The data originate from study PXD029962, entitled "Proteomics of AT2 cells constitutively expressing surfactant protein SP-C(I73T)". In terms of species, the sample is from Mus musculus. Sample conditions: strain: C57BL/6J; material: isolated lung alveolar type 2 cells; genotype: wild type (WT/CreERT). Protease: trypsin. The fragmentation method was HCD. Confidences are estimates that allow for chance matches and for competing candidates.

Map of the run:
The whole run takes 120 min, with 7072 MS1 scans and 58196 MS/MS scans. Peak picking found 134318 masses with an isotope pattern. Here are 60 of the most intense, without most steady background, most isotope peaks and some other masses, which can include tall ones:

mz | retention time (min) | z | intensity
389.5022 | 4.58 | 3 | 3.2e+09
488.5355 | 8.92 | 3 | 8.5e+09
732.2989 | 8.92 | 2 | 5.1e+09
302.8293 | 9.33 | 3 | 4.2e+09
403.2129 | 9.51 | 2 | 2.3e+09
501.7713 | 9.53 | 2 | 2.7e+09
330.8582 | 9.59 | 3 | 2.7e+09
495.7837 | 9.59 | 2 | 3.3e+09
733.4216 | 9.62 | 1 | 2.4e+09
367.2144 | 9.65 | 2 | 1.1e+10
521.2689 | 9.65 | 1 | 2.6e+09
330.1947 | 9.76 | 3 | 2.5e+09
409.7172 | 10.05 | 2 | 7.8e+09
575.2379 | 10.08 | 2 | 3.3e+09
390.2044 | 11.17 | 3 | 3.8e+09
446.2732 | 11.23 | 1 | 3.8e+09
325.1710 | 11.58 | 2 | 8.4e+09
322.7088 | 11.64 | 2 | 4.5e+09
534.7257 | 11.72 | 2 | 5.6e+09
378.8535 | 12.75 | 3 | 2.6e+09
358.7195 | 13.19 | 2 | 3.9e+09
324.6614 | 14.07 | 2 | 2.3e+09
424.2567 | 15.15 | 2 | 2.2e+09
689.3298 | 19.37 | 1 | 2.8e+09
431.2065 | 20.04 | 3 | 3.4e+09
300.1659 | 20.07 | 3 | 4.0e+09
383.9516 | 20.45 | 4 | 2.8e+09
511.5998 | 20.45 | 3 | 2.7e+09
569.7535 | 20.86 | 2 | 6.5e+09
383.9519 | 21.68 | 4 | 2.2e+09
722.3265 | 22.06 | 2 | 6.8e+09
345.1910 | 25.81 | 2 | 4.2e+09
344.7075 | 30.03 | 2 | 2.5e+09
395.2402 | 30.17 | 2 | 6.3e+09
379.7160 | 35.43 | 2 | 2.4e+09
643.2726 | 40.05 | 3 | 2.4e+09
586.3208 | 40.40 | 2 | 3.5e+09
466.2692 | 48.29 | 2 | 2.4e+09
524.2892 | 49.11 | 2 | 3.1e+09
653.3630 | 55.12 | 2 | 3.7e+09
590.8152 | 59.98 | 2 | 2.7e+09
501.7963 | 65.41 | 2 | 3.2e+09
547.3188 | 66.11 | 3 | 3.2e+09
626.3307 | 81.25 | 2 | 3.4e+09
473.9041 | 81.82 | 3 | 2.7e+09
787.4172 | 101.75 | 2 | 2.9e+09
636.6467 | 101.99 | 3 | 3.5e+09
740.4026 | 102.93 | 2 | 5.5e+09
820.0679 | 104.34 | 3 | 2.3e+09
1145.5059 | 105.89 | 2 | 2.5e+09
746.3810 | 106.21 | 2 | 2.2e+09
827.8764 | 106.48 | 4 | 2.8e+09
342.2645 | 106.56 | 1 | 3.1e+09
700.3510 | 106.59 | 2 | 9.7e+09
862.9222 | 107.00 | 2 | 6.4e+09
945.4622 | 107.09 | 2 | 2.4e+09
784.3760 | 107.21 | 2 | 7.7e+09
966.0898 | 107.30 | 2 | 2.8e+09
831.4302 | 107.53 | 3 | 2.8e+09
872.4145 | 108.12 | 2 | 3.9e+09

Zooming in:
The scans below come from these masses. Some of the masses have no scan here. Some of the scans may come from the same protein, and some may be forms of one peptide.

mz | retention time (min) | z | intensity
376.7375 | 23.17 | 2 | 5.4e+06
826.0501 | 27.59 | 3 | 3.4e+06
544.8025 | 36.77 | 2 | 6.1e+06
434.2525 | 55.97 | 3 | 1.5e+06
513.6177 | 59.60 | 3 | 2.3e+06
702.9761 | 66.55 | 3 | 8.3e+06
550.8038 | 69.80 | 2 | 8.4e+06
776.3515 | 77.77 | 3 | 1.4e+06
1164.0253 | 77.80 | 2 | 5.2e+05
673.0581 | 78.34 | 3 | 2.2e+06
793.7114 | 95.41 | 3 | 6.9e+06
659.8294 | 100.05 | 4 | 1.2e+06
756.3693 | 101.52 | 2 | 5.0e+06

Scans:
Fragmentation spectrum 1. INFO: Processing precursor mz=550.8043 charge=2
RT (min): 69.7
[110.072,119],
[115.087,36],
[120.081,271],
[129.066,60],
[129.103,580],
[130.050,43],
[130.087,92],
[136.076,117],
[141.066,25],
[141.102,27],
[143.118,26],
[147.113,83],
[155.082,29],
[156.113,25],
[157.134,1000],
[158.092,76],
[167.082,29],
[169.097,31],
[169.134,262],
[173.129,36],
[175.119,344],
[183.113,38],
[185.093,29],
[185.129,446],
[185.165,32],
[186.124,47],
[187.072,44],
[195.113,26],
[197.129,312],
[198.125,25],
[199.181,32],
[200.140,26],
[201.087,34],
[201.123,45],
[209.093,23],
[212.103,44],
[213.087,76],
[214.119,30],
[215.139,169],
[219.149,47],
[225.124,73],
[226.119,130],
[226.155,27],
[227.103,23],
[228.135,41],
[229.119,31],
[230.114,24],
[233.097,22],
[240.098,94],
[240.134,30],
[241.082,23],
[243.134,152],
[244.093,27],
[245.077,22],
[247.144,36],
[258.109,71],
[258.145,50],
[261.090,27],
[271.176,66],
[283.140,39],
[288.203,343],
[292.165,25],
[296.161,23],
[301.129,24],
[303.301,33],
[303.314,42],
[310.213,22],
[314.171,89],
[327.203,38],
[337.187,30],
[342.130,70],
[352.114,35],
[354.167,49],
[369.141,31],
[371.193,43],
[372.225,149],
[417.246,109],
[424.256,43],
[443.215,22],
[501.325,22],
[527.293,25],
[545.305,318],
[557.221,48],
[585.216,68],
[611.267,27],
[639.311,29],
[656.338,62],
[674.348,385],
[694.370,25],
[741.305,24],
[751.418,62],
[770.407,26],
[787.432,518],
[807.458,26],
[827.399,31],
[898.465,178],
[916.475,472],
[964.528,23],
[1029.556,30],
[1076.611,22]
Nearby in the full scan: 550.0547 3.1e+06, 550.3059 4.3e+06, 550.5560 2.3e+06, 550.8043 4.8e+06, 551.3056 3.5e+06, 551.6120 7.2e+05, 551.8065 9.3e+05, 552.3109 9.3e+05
Putative peptide: ALELEQELR [high]
Protein: Alanine aminotransferase 1 (Gpt, Q8QZR5)
Ion assignments: 175.119 -> y1 +R, 288.203 -> y2 +L, 417.246 -> y3 +E, 545.305 -> y4 +Q, 674.348 -> y5 +E, 787.432 -> y6 +L, 916.475 -> y7 +E, 1029.556 -> y8 +L, 185.129 -> b2 +AL, 314.171 -> b3 +E, 158.092 -> y1-NH3, 271.176 -> y2-NH3, 527.293 -> y4-H2O, 656.338 -> y5-H2O, 770.407 -> y6-NH3, 898.465 -> y7-H2O, 296.161 -> b3-H2O, 157.134 -> a2, 215.139 -> internal-LE-CO, 225.124 -> internal-LE-H2O, 230.114 -> internal-EQ-CO, 240.098 -> internal-EQ-H2O, 243.134 -> internal-LE, 258.109 -> internal-EQ, 371.193 -> internal-LEQ

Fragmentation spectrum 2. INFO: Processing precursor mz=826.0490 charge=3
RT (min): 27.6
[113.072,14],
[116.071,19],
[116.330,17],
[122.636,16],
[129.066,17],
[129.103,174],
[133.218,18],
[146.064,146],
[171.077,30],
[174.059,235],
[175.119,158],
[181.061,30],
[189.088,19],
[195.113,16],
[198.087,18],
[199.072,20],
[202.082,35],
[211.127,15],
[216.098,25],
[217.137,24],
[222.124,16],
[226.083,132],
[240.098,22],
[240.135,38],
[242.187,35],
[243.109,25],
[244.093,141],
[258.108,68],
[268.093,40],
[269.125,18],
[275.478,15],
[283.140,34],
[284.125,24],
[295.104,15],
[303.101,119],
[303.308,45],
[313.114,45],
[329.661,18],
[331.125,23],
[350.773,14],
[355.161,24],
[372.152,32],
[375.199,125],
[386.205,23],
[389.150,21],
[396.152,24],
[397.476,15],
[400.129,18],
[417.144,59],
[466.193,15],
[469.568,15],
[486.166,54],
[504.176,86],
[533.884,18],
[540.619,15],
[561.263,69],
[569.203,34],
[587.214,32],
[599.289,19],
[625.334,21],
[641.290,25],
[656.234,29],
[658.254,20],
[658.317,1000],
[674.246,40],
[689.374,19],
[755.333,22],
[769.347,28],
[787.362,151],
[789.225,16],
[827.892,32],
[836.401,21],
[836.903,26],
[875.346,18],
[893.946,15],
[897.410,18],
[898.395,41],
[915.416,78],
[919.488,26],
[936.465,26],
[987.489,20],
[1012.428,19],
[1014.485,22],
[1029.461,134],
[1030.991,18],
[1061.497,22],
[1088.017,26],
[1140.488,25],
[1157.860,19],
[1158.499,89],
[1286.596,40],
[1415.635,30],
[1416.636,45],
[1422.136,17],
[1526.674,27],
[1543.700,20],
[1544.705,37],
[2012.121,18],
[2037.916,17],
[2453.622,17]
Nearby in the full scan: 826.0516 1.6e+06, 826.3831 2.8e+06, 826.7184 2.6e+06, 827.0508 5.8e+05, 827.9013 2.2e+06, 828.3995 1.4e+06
Putative peptide: [+42.0106]-MENSTSLKQEKENQEPGEAER [high]
Protein: Radial spoke head protein 4 homolog A (Rsph4a, Q8BYM7)
Ion assignments: 175.119 -> y1 +R, 375.199 -> y3 +AE, 561.263 -> y5 +GE, 658.317 -> y6 +P, 329.661 -> y6++, 787.362 -> y7 +E, 915.416 -> y8 +Q, 1029.461 -> y9 +N, 1158.499 -> y10 +E, 1286.596 -> y11 +K, 1415.635 -> y12 +E, 1543.700 -> y13 +Q, 836.401 -> y14++ +K, 936.465 -> y16++ +SL, 174.059 -> b1 +[+42.0106]-M, 303.101 -> b2 +E, 417.144 -> b3 +N, 504.176 -> b4 +S, 1061.497 -> b9, 641.290 -> y6-NH3, 769.347 -> y7-H2O, 897.410 -> y8-H2O, 898.395 -> y8-NH3, 1012.428 -> y9-NH3, 1140.488 -> y10-H2O, 1526.674 -> y13-NH3, 827.892 -> y14-NH3++, 486.166 -> b4-H2O, 587.214 -> b5-H2O, 674.246 -> b6-H2O, 1544.705 -> b13-NH3, 146.064 -> a1, 389.150 -> a3, 171.077 -> internal-ST-H2O, 189.088 -> internal-ST, 202.082 -> internal-NS, 216.098 -> internal-EN-CO, 226.083 -> internal-EN-H2O, 240.098 -> internal-QE-H2O, 242.187 -> internal-LK, 243.109 -> internal-NQ, 244.093 -> internal-EN, 258.108 -> internal-QE, 284.125 -> internal-EPG, 313.114 -> internal-ENS-H2O, 331.125 -> internal-ENS, 355.161 -> internal-QEP, 372.152 -> internal-ENQ, 386.205 -> internal-KQE, 836.903 -> y14++ isotope, 1416.636 -> y12 isotope

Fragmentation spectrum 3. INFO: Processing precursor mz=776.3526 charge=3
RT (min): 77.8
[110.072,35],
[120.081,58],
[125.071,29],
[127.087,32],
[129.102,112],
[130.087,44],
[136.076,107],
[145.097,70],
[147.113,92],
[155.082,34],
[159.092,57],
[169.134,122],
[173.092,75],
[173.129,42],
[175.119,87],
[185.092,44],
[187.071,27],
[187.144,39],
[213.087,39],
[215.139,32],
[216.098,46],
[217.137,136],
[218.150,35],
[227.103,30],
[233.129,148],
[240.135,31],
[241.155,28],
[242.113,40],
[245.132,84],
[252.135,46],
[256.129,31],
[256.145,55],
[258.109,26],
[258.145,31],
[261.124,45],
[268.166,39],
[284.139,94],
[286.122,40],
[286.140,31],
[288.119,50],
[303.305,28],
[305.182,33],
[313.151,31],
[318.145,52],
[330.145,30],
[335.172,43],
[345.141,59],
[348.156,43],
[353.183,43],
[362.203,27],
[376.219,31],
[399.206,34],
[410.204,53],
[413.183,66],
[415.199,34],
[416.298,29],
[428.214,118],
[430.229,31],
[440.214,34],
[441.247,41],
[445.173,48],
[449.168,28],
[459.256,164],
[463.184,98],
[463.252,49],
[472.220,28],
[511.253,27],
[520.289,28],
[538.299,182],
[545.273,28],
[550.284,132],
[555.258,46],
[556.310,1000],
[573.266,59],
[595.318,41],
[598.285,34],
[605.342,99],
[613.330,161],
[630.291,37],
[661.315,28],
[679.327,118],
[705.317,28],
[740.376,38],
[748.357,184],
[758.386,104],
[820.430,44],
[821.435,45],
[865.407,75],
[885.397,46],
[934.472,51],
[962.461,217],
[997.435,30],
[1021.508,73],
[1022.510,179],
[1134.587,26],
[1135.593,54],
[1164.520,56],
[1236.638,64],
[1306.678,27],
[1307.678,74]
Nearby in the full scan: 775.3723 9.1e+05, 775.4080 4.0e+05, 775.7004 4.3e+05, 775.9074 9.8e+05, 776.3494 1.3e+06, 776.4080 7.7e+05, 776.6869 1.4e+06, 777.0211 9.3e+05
Putative peptide: TAN[+0.9840]GIADTGTPYSDPWESSSAAK [high]
Protein: Radial spoke head protein 4 homolog A (Rsph4a, Q8BYM7)
Ion assignments: 147.113 -> y1 +K, 218.150 -> y2 +A, 145.097 -> y3++ +A, 376.219 -> y4 +S, 463.252 -> y5 +S, 550.284 -> y6 +S, 679.327 -> y7 +E, 865.407 -> y8 +W, 962.461 -> y9 +P, 1164.520 -> y11 +SD, 173.092 -> b2 +TA, 288.119 -> b3 +N[+0.9840], 345.141 -> b4 +G, 129.102 -> y1-H2O, 130.087 -> y1-NH3, 661.315 -> y7-H2O, 155.082 -> b2-H2O, 440.214 -> b5-H2O, 511.253 -> b6-H2O, 885.397 -> b10-H2O, 256.129 -> internal-GTP, 286.140 -> internal-N[+0.9840]GI, 330.145 -> internal-PYS-H2O, 348.156 -> internal-PYS, 413.183 -> internal-PWE, 463.184 -> internal-PYSD, 136.076 -> Imm-Y, 159.092 -> Imm-W

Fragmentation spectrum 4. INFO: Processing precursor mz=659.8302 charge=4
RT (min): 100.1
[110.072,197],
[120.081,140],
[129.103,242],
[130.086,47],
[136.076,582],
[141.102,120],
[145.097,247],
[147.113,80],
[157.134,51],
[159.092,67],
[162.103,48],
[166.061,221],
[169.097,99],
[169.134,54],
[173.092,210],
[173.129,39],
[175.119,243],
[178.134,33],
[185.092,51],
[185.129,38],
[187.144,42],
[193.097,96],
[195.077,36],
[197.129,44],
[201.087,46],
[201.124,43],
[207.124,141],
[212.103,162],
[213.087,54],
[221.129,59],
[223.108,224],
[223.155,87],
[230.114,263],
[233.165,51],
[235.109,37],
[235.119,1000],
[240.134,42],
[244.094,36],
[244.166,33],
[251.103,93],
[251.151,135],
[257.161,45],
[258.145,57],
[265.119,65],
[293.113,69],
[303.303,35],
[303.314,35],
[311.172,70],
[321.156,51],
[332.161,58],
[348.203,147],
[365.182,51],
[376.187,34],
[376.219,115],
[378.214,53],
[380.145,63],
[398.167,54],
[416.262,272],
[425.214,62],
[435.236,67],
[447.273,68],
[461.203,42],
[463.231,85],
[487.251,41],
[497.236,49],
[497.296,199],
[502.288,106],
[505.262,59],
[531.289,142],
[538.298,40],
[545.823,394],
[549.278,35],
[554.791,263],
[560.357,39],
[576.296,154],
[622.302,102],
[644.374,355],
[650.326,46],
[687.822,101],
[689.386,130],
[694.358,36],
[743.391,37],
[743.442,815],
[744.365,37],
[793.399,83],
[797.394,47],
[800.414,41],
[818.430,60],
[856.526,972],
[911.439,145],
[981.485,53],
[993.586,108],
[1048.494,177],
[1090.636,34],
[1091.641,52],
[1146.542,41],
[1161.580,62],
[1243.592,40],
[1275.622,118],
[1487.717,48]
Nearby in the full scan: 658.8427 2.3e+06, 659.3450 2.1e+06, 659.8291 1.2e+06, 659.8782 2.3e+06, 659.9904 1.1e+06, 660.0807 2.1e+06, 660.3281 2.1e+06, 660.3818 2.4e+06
Putative peptide: KLDTLHNEYEMLPAYEIAETQK [fairly high]
Protein: Radial spoke head protein 4 homolog A (Rsph4a, Q8BYM7)
Ion assignments: 147.113 -> y1 +K, 376.219 -> y3 +TQ, 505.262 -> y4 +E, 576.296 -> y5 +A, 689.386 -> y6 +I, 818.430 -> y7 +E, 981.485 -> y8 +Y, 1243.592 -> b10, 622.302 -> b10++, 687.822 -> b11++ +M, 1487.717 -> b12 +L, 744.365 -> b12++, 129.103 -> y1-H2O, 130.086 -> y1-NH3, 257.161 -> y2-H2O, 258.145 -> y2-NH3, 487.251 -> y4-H2O, 800.414 -> y7-H2O, 110.072 -> Imm-H, 136.076 -> Imm-Y

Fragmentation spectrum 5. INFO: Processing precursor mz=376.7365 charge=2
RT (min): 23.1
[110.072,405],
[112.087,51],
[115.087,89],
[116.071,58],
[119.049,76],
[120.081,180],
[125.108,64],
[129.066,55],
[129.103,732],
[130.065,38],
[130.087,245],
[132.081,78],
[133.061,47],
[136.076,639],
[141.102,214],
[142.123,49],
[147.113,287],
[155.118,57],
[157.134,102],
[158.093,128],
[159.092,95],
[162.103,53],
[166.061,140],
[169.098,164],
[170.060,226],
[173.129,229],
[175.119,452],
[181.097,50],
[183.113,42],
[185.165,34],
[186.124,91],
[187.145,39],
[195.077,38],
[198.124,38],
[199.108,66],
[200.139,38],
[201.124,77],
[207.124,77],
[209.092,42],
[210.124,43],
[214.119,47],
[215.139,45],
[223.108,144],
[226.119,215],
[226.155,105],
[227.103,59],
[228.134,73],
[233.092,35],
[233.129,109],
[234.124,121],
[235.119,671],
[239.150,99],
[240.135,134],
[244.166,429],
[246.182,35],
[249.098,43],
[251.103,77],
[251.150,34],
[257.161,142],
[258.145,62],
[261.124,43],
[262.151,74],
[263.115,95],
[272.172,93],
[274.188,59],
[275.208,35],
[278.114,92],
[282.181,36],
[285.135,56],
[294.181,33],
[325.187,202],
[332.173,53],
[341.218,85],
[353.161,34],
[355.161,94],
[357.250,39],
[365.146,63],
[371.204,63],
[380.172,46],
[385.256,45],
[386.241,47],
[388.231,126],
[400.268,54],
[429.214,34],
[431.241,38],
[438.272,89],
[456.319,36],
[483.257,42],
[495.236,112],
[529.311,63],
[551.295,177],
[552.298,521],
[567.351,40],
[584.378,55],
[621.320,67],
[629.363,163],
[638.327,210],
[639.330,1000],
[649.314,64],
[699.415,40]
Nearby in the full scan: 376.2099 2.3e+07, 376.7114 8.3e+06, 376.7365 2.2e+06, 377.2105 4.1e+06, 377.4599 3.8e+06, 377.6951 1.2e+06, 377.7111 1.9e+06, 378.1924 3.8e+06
Putative peptide: APQVIPK [fairly high]
Protein: Radial spoke head protein 4 homolog A (Rsph4a, Q8BYM7)
Ion assignments: 147.113 -> y1 +K, 244.166 -> y2 +P, 357.250 -> y3 +I, 456.319 -> y4 +V, 584.378 -> y5 +Q, 341.218 -> y6++ +P, 169.098 -> b2 +AP, 129.103 -> y1-H2O, 130.087 -> y1-NH3, 226.155 -> y2-H2O, 567.351 -> y5-NH3, 141.102 -> a2

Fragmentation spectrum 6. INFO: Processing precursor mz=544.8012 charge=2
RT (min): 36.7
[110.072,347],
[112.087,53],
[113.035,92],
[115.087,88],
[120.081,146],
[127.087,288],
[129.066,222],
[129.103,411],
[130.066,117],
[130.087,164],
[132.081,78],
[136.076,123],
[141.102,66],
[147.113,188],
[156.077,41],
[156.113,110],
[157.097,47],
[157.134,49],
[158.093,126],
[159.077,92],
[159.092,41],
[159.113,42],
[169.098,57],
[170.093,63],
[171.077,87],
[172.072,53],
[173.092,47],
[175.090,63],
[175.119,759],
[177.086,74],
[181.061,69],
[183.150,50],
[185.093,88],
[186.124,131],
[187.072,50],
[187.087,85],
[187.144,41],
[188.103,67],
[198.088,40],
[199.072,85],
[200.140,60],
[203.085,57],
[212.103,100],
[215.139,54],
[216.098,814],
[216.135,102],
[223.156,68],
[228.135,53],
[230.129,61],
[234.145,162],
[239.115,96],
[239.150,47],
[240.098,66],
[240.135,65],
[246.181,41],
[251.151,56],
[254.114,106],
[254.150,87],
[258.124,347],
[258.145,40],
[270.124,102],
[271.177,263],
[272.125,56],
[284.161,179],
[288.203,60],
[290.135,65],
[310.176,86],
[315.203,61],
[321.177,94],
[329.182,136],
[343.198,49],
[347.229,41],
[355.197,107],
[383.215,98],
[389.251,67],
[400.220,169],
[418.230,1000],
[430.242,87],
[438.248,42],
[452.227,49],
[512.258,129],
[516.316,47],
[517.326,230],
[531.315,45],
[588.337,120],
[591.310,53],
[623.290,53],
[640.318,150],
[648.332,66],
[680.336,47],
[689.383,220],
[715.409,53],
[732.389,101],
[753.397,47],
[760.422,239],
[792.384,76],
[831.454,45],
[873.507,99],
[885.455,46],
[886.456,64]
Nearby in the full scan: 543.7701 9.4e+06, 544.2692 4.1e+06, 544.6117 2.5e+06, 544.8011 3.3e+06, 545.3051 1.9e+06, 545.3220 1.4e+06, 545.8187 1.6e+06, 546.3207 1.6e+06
Putative peptide: TNLATGLPSSK [high]
Protein: Transmembrane protein 230 (Tmem230, Q8CIB6)
Ion assignments: 147.113 -> y1 +K, 234.145 -> y2 +S, 321.177 -> y3 +S, 418.230 -> y4 +P, 531.315 -> y5 +L, 588.337 -> y6 +G, 689.383 -> y7 +T, 760.422 -> y8 +A, 873.507 -> y9 +L, 216.098 -> b2 +TN, 329.182 -> b3 +L, 400.220 -> b4 +A, 129.103 -> y1-H2O, 130.087 -> y1-NH3, 216.135 -> y2-H2O, 198.088 -> b2-H2O, 199.072 -> b2-NH3, 188.103 -> a2, 254.114 -> internal-PSS-H2O, 272.125 -> internal-PSS, 343.198 -> internal-LATG, 355.197 -> internal-GLPS

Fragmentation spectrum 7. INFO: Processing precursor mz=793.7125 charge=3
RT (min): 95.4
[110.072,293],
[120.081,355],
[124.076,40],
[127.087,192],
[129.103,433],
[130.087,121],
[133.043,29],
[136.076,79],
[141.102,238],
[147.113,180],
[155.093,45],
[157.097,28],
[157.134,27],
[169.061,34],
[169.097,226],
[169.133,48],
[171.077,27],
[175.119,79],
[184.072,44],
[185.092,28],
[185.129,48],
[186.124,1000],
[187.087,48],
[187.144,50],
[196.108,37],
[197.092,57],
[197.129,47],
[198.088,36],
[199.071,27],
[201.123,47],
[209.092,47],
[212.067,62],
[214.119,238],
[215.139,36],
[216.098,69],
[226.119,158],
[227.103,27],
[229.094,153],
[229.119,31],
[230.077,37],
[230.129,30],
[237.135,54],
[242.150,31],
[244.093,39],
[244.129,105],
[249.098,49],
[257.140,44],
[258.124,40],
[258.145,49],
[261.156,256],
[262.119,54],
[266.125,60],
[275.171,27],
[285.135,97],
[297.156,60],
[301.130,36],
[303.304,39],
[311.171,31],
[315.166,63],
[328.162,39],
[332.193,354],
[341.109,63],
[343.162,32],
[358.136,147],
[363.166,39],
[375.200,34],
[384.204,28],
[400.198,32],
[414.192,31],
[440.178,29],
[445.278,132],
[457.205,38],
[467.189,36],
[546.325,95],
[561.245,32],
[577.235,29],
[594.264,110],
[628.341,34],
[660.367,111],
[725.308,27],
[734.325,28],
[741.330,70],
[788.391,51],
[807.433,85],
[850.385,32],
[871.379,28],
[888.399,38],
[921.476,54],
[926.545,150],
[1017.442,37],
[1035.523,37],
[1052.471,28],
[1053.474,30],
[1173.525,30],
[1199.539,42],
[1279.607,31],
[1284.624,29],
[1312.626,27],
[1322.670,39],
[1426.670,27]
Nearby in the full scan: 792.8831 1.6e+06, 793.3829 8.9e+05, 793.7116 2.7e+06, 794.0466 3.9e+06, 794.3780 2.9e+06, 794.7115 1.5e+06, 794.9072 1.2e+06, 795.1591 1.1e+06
Putative peptide: NVNNEVHFFENNNFNTIANK [fairly high]
Protein: Eukaryotic translation initiation factor 2A (Eif2a, Q8BJW6)
Ion assignments: 147.113 -> y1 +K, 261.156 -> y2 +N, 332.193 -> y3 +A, 445.278 -> y4 +I, 546.325 -> y5 +T, 660.367 -> y6 +N, 807.433 -> y7 +F, 921.476 -> y8 +N, 1035.523 -> y9 +N, 214.119 -> b2 +NV, 328.162 -> b3 +N, 129.103 -> y1-H2O, 130.087 -> y1-NH3, 244.129 -> y2-NH3, 315.166 -> y3-NH3, 196.108 -> b2-H2O, 197.092 -> b2-NH3, 186.124 -> a2, 157.134 -> internal-IA-CO, 185.129 -> internal-IA, 187.144 -> internal-TI-CO, 197.129 -> internal-TI-H2O, 198.088 -> internal-NT-H2O, 201.123 -> internal-EV-CO, 215.139 -> internal-TI, 216.098 -> internal-NT, 229.094 -> internal-NN, 229.119 -> internal-EV, 237.135 -> internal-VH, 244.093 -> internal-NE, 257.140 -> internal-HF-CO, 262.119 -> internal-NF, 285.135 -> internal-HF, 343.162 -> internal-NEV, 358.136 -> internal-NNE, 363.166 -> internal-FNT, 384.204 -> internal-VHF, 457.205 -> internal-VNNE, 561.245 -> internal-HFFE, 110.072 -> Imm-H, 120.081 -> Imm-F

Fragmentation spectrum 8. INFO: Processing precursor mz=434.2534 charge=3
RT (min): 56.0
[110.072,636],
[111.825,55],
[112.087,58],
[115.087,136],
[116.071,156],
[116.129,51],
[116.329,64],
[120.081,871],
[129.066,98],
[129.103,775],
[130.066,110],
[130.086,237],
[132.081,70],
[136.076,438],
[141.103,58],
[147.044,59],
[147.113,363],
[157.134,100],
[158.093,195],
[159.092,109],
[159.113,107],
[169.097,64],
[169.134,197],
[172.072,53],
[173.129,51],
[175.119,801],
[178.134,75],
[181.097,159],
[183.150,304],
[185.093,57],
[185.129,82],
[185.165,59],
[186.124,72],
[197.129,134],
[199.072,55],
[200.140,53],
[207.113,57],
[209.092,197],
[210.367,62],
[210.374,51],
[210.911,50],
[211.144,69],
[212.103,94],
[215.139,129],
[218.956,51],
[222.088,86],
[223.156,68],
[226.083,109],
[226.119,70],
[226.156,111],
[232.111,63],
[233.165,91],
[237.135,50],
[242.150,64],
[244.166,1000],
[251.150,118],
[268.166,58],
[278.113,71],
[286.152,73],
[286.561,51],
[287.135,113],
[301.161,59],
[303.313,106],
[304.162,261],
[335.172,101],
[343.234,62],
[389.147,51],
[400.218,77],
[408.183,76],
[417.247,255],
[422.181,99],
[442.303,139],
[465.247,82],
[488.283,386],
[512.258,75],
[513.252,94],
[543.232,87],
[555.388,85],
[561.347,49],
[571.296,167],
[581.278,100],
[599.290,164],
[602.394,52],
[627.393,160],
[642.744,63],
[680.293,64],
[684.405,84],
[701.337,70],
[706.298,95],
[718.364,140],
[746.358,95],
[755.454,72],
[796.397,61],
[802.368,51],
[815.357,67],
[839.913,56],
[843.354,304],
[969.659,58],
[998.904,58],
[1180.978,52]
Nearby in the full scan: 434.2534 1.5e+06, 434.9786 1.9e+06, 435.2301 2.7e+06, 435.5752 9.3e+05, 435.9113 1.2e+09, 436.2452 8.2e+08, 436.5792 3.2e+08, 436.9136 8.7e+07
Putative peptide: GSRPNSFIVVPK [high]
Protein: Uncharacterized protein C6orf132 homolog (Q91Z58)
Ion assignments: 147.113 -> y1 +K, 244.166 -> y2 +P, 343.234 -> y3 +V, 442.303 -> y4 +V, 555.388 -> y5 +I, 301.161 -> b3 +GSR, 512.258 -> b5 +PN, 599.290 -> b6 +S, 746.358 -> b7 +F, 129.103 -> y1-H2O, 130.086 -> y1-NH3, 226.156 -> y2-H2O, 581.278 -> b6-H2O, 571.296 -> a6, 718.364 -> a7, 112.087 -> Imm-R-NH3, 120.081 -> Imm-F

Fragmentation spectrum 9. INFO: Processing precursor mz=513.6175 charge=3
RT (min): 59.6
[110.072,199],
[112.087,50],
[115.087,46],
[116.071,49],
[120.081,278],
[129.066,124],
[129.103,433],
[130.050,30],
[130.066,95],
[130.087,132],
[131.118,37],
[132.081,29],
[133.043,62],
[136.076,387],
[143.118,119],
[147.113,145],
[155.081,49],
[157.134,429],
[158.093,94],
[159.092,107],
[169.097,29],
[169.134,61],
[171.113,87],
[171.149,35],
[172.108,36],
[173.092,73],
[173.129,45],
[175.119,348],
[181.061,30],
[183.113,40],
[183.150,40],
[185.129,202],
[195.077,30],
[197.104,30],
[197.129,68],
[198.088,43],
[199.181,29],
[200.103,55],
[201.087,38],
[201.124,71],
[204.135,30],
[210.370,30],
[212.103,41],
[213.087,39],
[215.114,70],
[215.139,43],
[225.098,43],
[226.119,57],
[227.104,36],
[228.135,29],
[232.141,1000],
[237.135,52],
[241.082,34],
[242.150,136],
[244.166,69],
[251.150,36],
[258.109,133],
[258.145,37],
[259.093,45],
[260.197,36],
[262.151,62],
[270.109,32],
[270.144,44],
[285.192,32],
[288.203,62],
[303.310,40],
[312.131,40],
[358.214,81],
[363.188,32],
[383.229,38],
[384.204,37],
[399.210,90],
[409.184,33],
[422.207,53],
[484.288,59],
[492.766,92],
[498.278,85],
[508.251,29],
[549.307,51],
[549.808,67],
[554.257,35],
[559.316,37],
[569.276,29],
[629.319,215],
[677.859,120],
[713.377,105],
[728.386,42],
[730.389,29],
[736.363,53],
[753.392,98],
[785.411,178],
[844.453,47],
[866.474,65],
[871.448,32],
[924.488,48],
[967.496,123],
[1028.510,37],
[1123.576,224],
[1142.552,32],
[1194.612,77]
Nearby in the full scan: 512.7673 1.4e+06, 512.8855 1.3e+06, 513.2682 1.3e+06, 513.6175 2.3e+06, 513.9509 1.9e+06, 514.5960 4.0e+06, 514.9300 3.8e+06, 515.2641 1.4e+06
Putative peptide: LAGAELPGDRVIDGR [high]
Protein: Steryl-sulfatase (Sts, P50427)
Ion assignments: 175.119 -> y1 +R, 232.141 -> y2 +G, 559.316 -> y5 +VID, 358.214 -> y6++ +R, 492.766 -> y9++ +PGD, 549.307 -> y10++ +L, 677.859 -> y13++ +GAE, 713.377 -> y14++ +A, 185.129 -> b2 +LA, 242.150 -> b3 +G, 158.093 -> y1-NH3, 215.114 -> y2-NH3, 967.496 -> y9-NH3, 157.134 -> a2, 200.103 -> internal-AGA, 258.109 -> internal-GAE, 270.109 -> internal-PGD, 484.288 -> internal-DRVI, 112.087 -> Imm-R-NH3, 549.808 -> y10++ isotope
Probably co-isolated: LAQSNGWGVMVSHR [z=3] - 399.210 -> y3, 498.278 -> y4, 629.319 -> y5, 728.386 -> y6, 785.411 -> y7, 1028.510 -> y9, 1142.552 -> y10

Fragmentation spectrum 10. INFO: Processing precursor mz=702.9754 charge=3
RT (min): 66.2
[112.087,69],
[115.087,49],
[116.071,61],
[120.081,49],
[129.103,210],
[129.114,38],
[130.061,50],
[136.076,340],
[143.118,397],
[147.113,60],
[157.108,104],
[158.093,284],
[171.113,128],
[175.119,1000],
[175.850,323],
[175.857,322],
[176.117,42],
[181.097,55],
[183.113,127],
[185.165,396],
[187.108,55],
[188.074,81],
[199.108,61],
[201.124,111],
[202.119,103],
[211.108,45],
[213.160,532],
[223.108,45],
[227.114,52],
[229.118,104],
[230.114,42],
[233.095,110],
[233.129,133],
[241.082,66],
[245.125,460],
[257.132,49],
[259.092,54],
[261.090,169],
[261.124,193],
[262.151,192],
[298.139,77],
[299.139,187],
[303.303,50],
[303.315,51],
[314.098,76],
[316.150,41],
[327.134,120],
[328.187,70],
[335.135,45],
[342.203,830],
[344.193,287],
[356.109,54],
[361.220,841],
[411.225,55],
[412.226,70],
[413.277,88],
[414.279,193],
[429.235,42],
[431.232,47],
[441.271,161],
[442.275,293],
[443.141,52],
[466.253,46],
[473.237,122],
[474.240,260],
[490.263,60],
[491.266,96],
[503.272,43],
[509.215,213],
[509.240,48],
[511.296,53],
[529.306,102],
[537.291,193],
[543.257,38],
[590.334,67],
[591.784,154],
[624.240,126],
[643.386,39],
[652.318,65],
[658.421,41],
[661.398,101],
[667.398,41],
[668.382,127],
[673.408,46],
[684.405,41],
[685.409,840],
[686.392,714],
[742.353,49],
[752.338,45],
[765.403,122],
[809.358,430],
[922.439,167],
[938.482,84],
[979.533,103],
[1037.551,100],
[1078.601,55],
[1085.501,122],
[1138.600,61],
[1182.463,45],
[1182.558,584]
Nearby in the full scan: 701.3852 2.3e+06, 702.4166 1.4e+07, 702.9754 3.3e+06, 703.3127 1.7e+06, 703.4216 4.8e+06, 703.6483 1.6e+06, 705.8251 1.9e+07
Putative peptide: GIMEEDSYPYIGKDSSC[+57.0215]R [high]
Protein: Pro-cathepsin H (Ctsh, P49935)
Ion assignments: 175.119 -> y1 +R, 509.215 -> y4 +SSC[+57.0215], 624.240 -> y5 +D, 752.338 -> y6 +K, 809.358 -> y7 +G, 922.439 -> y8 +I, 1085.501 -> y9 +Y, 543.257 -> y9++, 1182.558 -> y10 +P, 591.784 -> y10++, 171.113 -> b2 +GI, 157.108 -> y1-H2O, 158.093 -> y1-NH3, 143.118 -> a2, 431.232 -> internal-PYIG, 112.087 -> Imm-R-NH3, 129.114 -> Imm-R, 136.076 -> Imm-Y

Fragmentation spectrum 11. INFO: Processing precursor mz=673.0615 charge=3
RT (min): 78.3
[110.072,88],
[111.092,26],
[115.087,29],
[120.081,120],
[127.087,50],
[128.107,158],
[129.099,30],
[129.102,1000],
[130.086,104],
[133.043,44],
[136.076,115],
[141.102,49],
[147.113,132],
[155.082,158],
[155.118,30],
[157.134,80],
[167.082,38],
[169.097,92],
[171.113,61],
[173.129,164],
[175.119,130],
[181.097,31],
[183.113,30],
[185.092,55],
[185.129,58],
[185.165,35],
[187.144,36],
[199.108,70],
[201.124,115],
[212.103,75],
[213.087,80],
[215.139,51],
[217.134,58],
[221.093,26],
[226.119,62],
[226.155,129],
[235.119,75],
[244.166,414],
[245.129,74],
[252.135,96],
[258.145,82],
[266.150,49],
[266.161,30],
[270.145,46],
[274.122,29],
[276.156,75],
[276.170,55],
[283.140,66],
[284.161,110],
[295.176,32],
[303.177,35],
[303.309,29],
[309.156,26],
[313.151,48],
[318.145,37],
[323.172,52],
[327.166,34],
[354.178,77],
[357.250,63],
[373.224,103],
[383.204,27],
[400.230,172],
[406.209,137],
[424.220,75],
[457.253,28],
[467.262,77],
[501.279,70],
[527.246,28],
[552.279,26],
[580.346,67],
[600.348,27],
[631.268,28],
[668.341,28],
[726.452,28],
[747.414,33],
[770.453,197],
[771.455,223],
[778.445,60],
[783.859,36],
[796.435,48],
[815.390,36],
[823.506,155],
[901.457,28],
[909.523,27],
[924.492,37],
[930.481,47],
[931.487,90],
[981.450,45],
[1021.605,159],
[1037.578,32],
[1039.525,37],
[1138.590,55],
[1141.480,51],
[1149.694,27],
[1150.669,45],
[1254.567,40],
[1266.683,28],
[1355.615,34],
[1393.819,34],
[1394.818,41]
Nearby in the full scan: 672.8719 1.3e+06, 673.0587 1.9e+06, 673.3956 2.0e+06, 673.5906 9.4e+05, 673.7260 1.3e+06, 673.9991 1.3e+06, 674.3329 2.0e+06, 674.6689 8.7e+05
Putative peptide: VTPGPATPFKPTPGQAILPK [fairly high]
Protein: Uncharacterized protein C6orf132 homolog (Q91Z58)
Ion assignments: 147.113 -> y1 +K, 244.166 -> y2 +P, 357.250 -> y3 +L, 726.452 -> y7, 823.506 -> y8 +P, 1021.605 -> y10 +PT, 1149.694 -> y11 +K, 1393.819 -> y13 +PF, 201.124 -> b2 +VT, 129.102 -> y1-H2O, 130.086 -> y1-NH3, 226.155 -> y2-H2O, 183.113 -> b2-H2O, 173.129 -> a2, 120.081 -> Imm-F, 1394.818 -> y13 isotope

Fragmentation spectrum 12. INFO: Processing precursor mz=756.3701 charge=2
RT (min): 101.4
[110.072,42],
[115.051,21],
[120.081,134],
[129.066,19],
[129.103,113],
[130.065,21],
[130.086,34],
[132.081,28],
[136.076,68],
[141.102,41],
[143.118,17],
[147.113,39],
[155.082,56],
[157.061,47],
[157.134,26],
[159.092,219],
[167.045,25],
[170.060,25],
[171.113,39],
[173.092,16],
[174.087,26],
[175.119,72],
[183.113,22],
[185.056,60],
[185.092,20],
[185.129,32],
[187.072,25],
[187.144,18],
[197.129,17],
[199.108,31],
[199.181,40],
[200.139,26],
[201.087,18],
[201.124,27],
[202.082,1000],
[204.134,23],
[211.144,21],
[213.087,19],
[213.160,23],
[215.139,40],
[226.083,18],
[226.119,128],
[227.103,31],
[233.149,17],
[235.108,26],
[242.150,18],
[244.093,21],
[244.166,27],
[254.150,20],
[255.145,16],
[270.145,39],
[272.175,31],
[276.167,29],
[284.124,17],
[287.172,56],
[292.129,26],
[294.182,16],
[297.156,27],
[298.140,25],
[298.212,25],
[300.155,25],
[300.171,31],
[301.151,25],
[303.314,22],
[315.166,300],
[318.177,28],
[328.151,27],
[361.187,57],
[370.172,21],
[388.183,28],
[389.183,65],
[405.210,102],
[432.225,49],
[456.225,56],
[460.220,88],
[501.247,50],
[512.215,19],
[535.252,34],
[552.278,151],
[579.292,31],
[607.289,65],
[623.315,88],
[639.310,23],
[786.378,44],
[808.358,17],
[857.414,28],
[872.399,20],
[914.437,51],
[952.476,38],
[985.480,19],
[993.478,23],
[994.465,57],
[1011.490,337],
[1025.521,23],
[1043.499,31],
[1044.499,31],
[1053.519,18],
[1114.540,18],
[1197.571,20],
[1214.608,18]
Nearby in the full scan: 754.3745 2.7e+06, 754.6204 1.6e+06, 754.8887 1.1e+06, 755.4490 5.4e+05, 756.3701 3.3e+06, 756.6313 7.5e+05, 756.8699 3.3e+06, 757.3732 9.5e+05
Putative peptide: SNLWPGAYAFSNGK [high]
Protein: Radial spoke head protein 4 homolog A (Rsph4a, Q8BYM7)
Ion assignments: 147.113 -> y1 +K, 204.134 -> y2 +G, 318.177 -> y3 +N, 405.210 -> y4 +S, 552.278 -> y5 +F, 623.315 -> y6 +A, 786.378 -> y7 +Y, 857.414 -> y8 +A, 914.437 -> y9 +G, 1011.490 -> y10 +P, 1197.571 -> y11 +W, 202.082 -> b2 +SN, 315.166 -> b3 +L, 501.247 -> b4 +W, 129.103 -> y1-H2O, 130.086 -> y1-NH3, 301.151 -> y3-NH3, 388.183 -> y4-NH3, 535.252 -> y5-NH3, 993.478 -> y10-H2O, 994.465 -> y10-NH3, 185.056 -> b2-NH3, 297.156 -> b3-H2O, 298.140 -> b3-NH3, 872.399 -> b8-NH3, 174.087 -> a2, 287.172 -> a3, 129.066 -> internal-GA, 155.082 -> internal-PG, 226.119 -> internal-PGA, 235.108 -> internal-AY, 272.175 -> internal-LW-CO, 292.129 -> internal-GAY, 300.171 -> internal-LW, 389.183 -> internal-PGAY, 460.220 -> internal-PGAYA, 607.289 -> internal-PGAYAF, 120.081 -> Imm-F, 136.076 -> Imm-Y, 159.092 -> Imm-W

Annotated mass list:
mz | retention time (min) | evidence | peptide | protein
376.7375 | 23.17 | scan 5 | APQVIPK | Rsph4a
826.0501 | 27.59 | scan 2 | [+42.0106]-MENSTSLKQEKENQEPGEAER | Rsph4a
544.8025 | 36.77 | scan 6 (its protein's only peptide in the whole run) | TNLATGLPSSK | Tmem230 (rests on one peptide)
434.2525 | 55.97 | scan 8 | GSRPNSFIVVPK | Uncharacterized protein C6orf132 homolog (Q91Z58)
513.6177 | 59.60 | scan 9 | LAGAELPGDRVIDGR | Sts
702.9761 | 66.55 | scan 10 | GIMEEDSYPYIGKDSSC[+57.0215]R | Ctsh
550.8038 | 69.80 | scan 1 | ALELEQELR | Gpt
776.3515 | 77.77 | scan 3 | TAN[+0.9840]GIADTGTPYSDPWESSSAAK | Rsph4a
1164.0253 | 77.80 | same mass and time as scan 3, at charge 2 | TAN[+0.9840]GIADTGTPYSDPWESSSAAK | Rsph4a
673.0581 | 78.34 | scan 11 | VTPGPATPFKPTPGQAILPK | Uncharacterized protein C6orf132 homolog (Q91Z58)
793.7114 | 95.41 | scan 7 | NVNNEVHFFENNNFNTIANK | Eif2a
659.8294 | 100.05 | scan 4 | KLDTLHNEYEMLPAYEIAETQK | Rsph4a
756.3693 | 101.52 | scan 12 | SNLWPGAYAFSNGK | Rsph4a

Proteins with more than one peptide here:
- Scans 2, 3, 4, 5 and 12: 5 peptides of Radial spoke head protein 4 homolog A (Rsph4a, Q8BYM7). These scans cover residues 1-21, 112-134, 266-287, 412-418 and 627-640 of its 716 residues.
- Scans 8 and 11: 2 peptides of Uncharacterized protein C6orf132 homolog (Q91Z58). These scans cover residues 639-658 and 899-910 of its 1206 residues.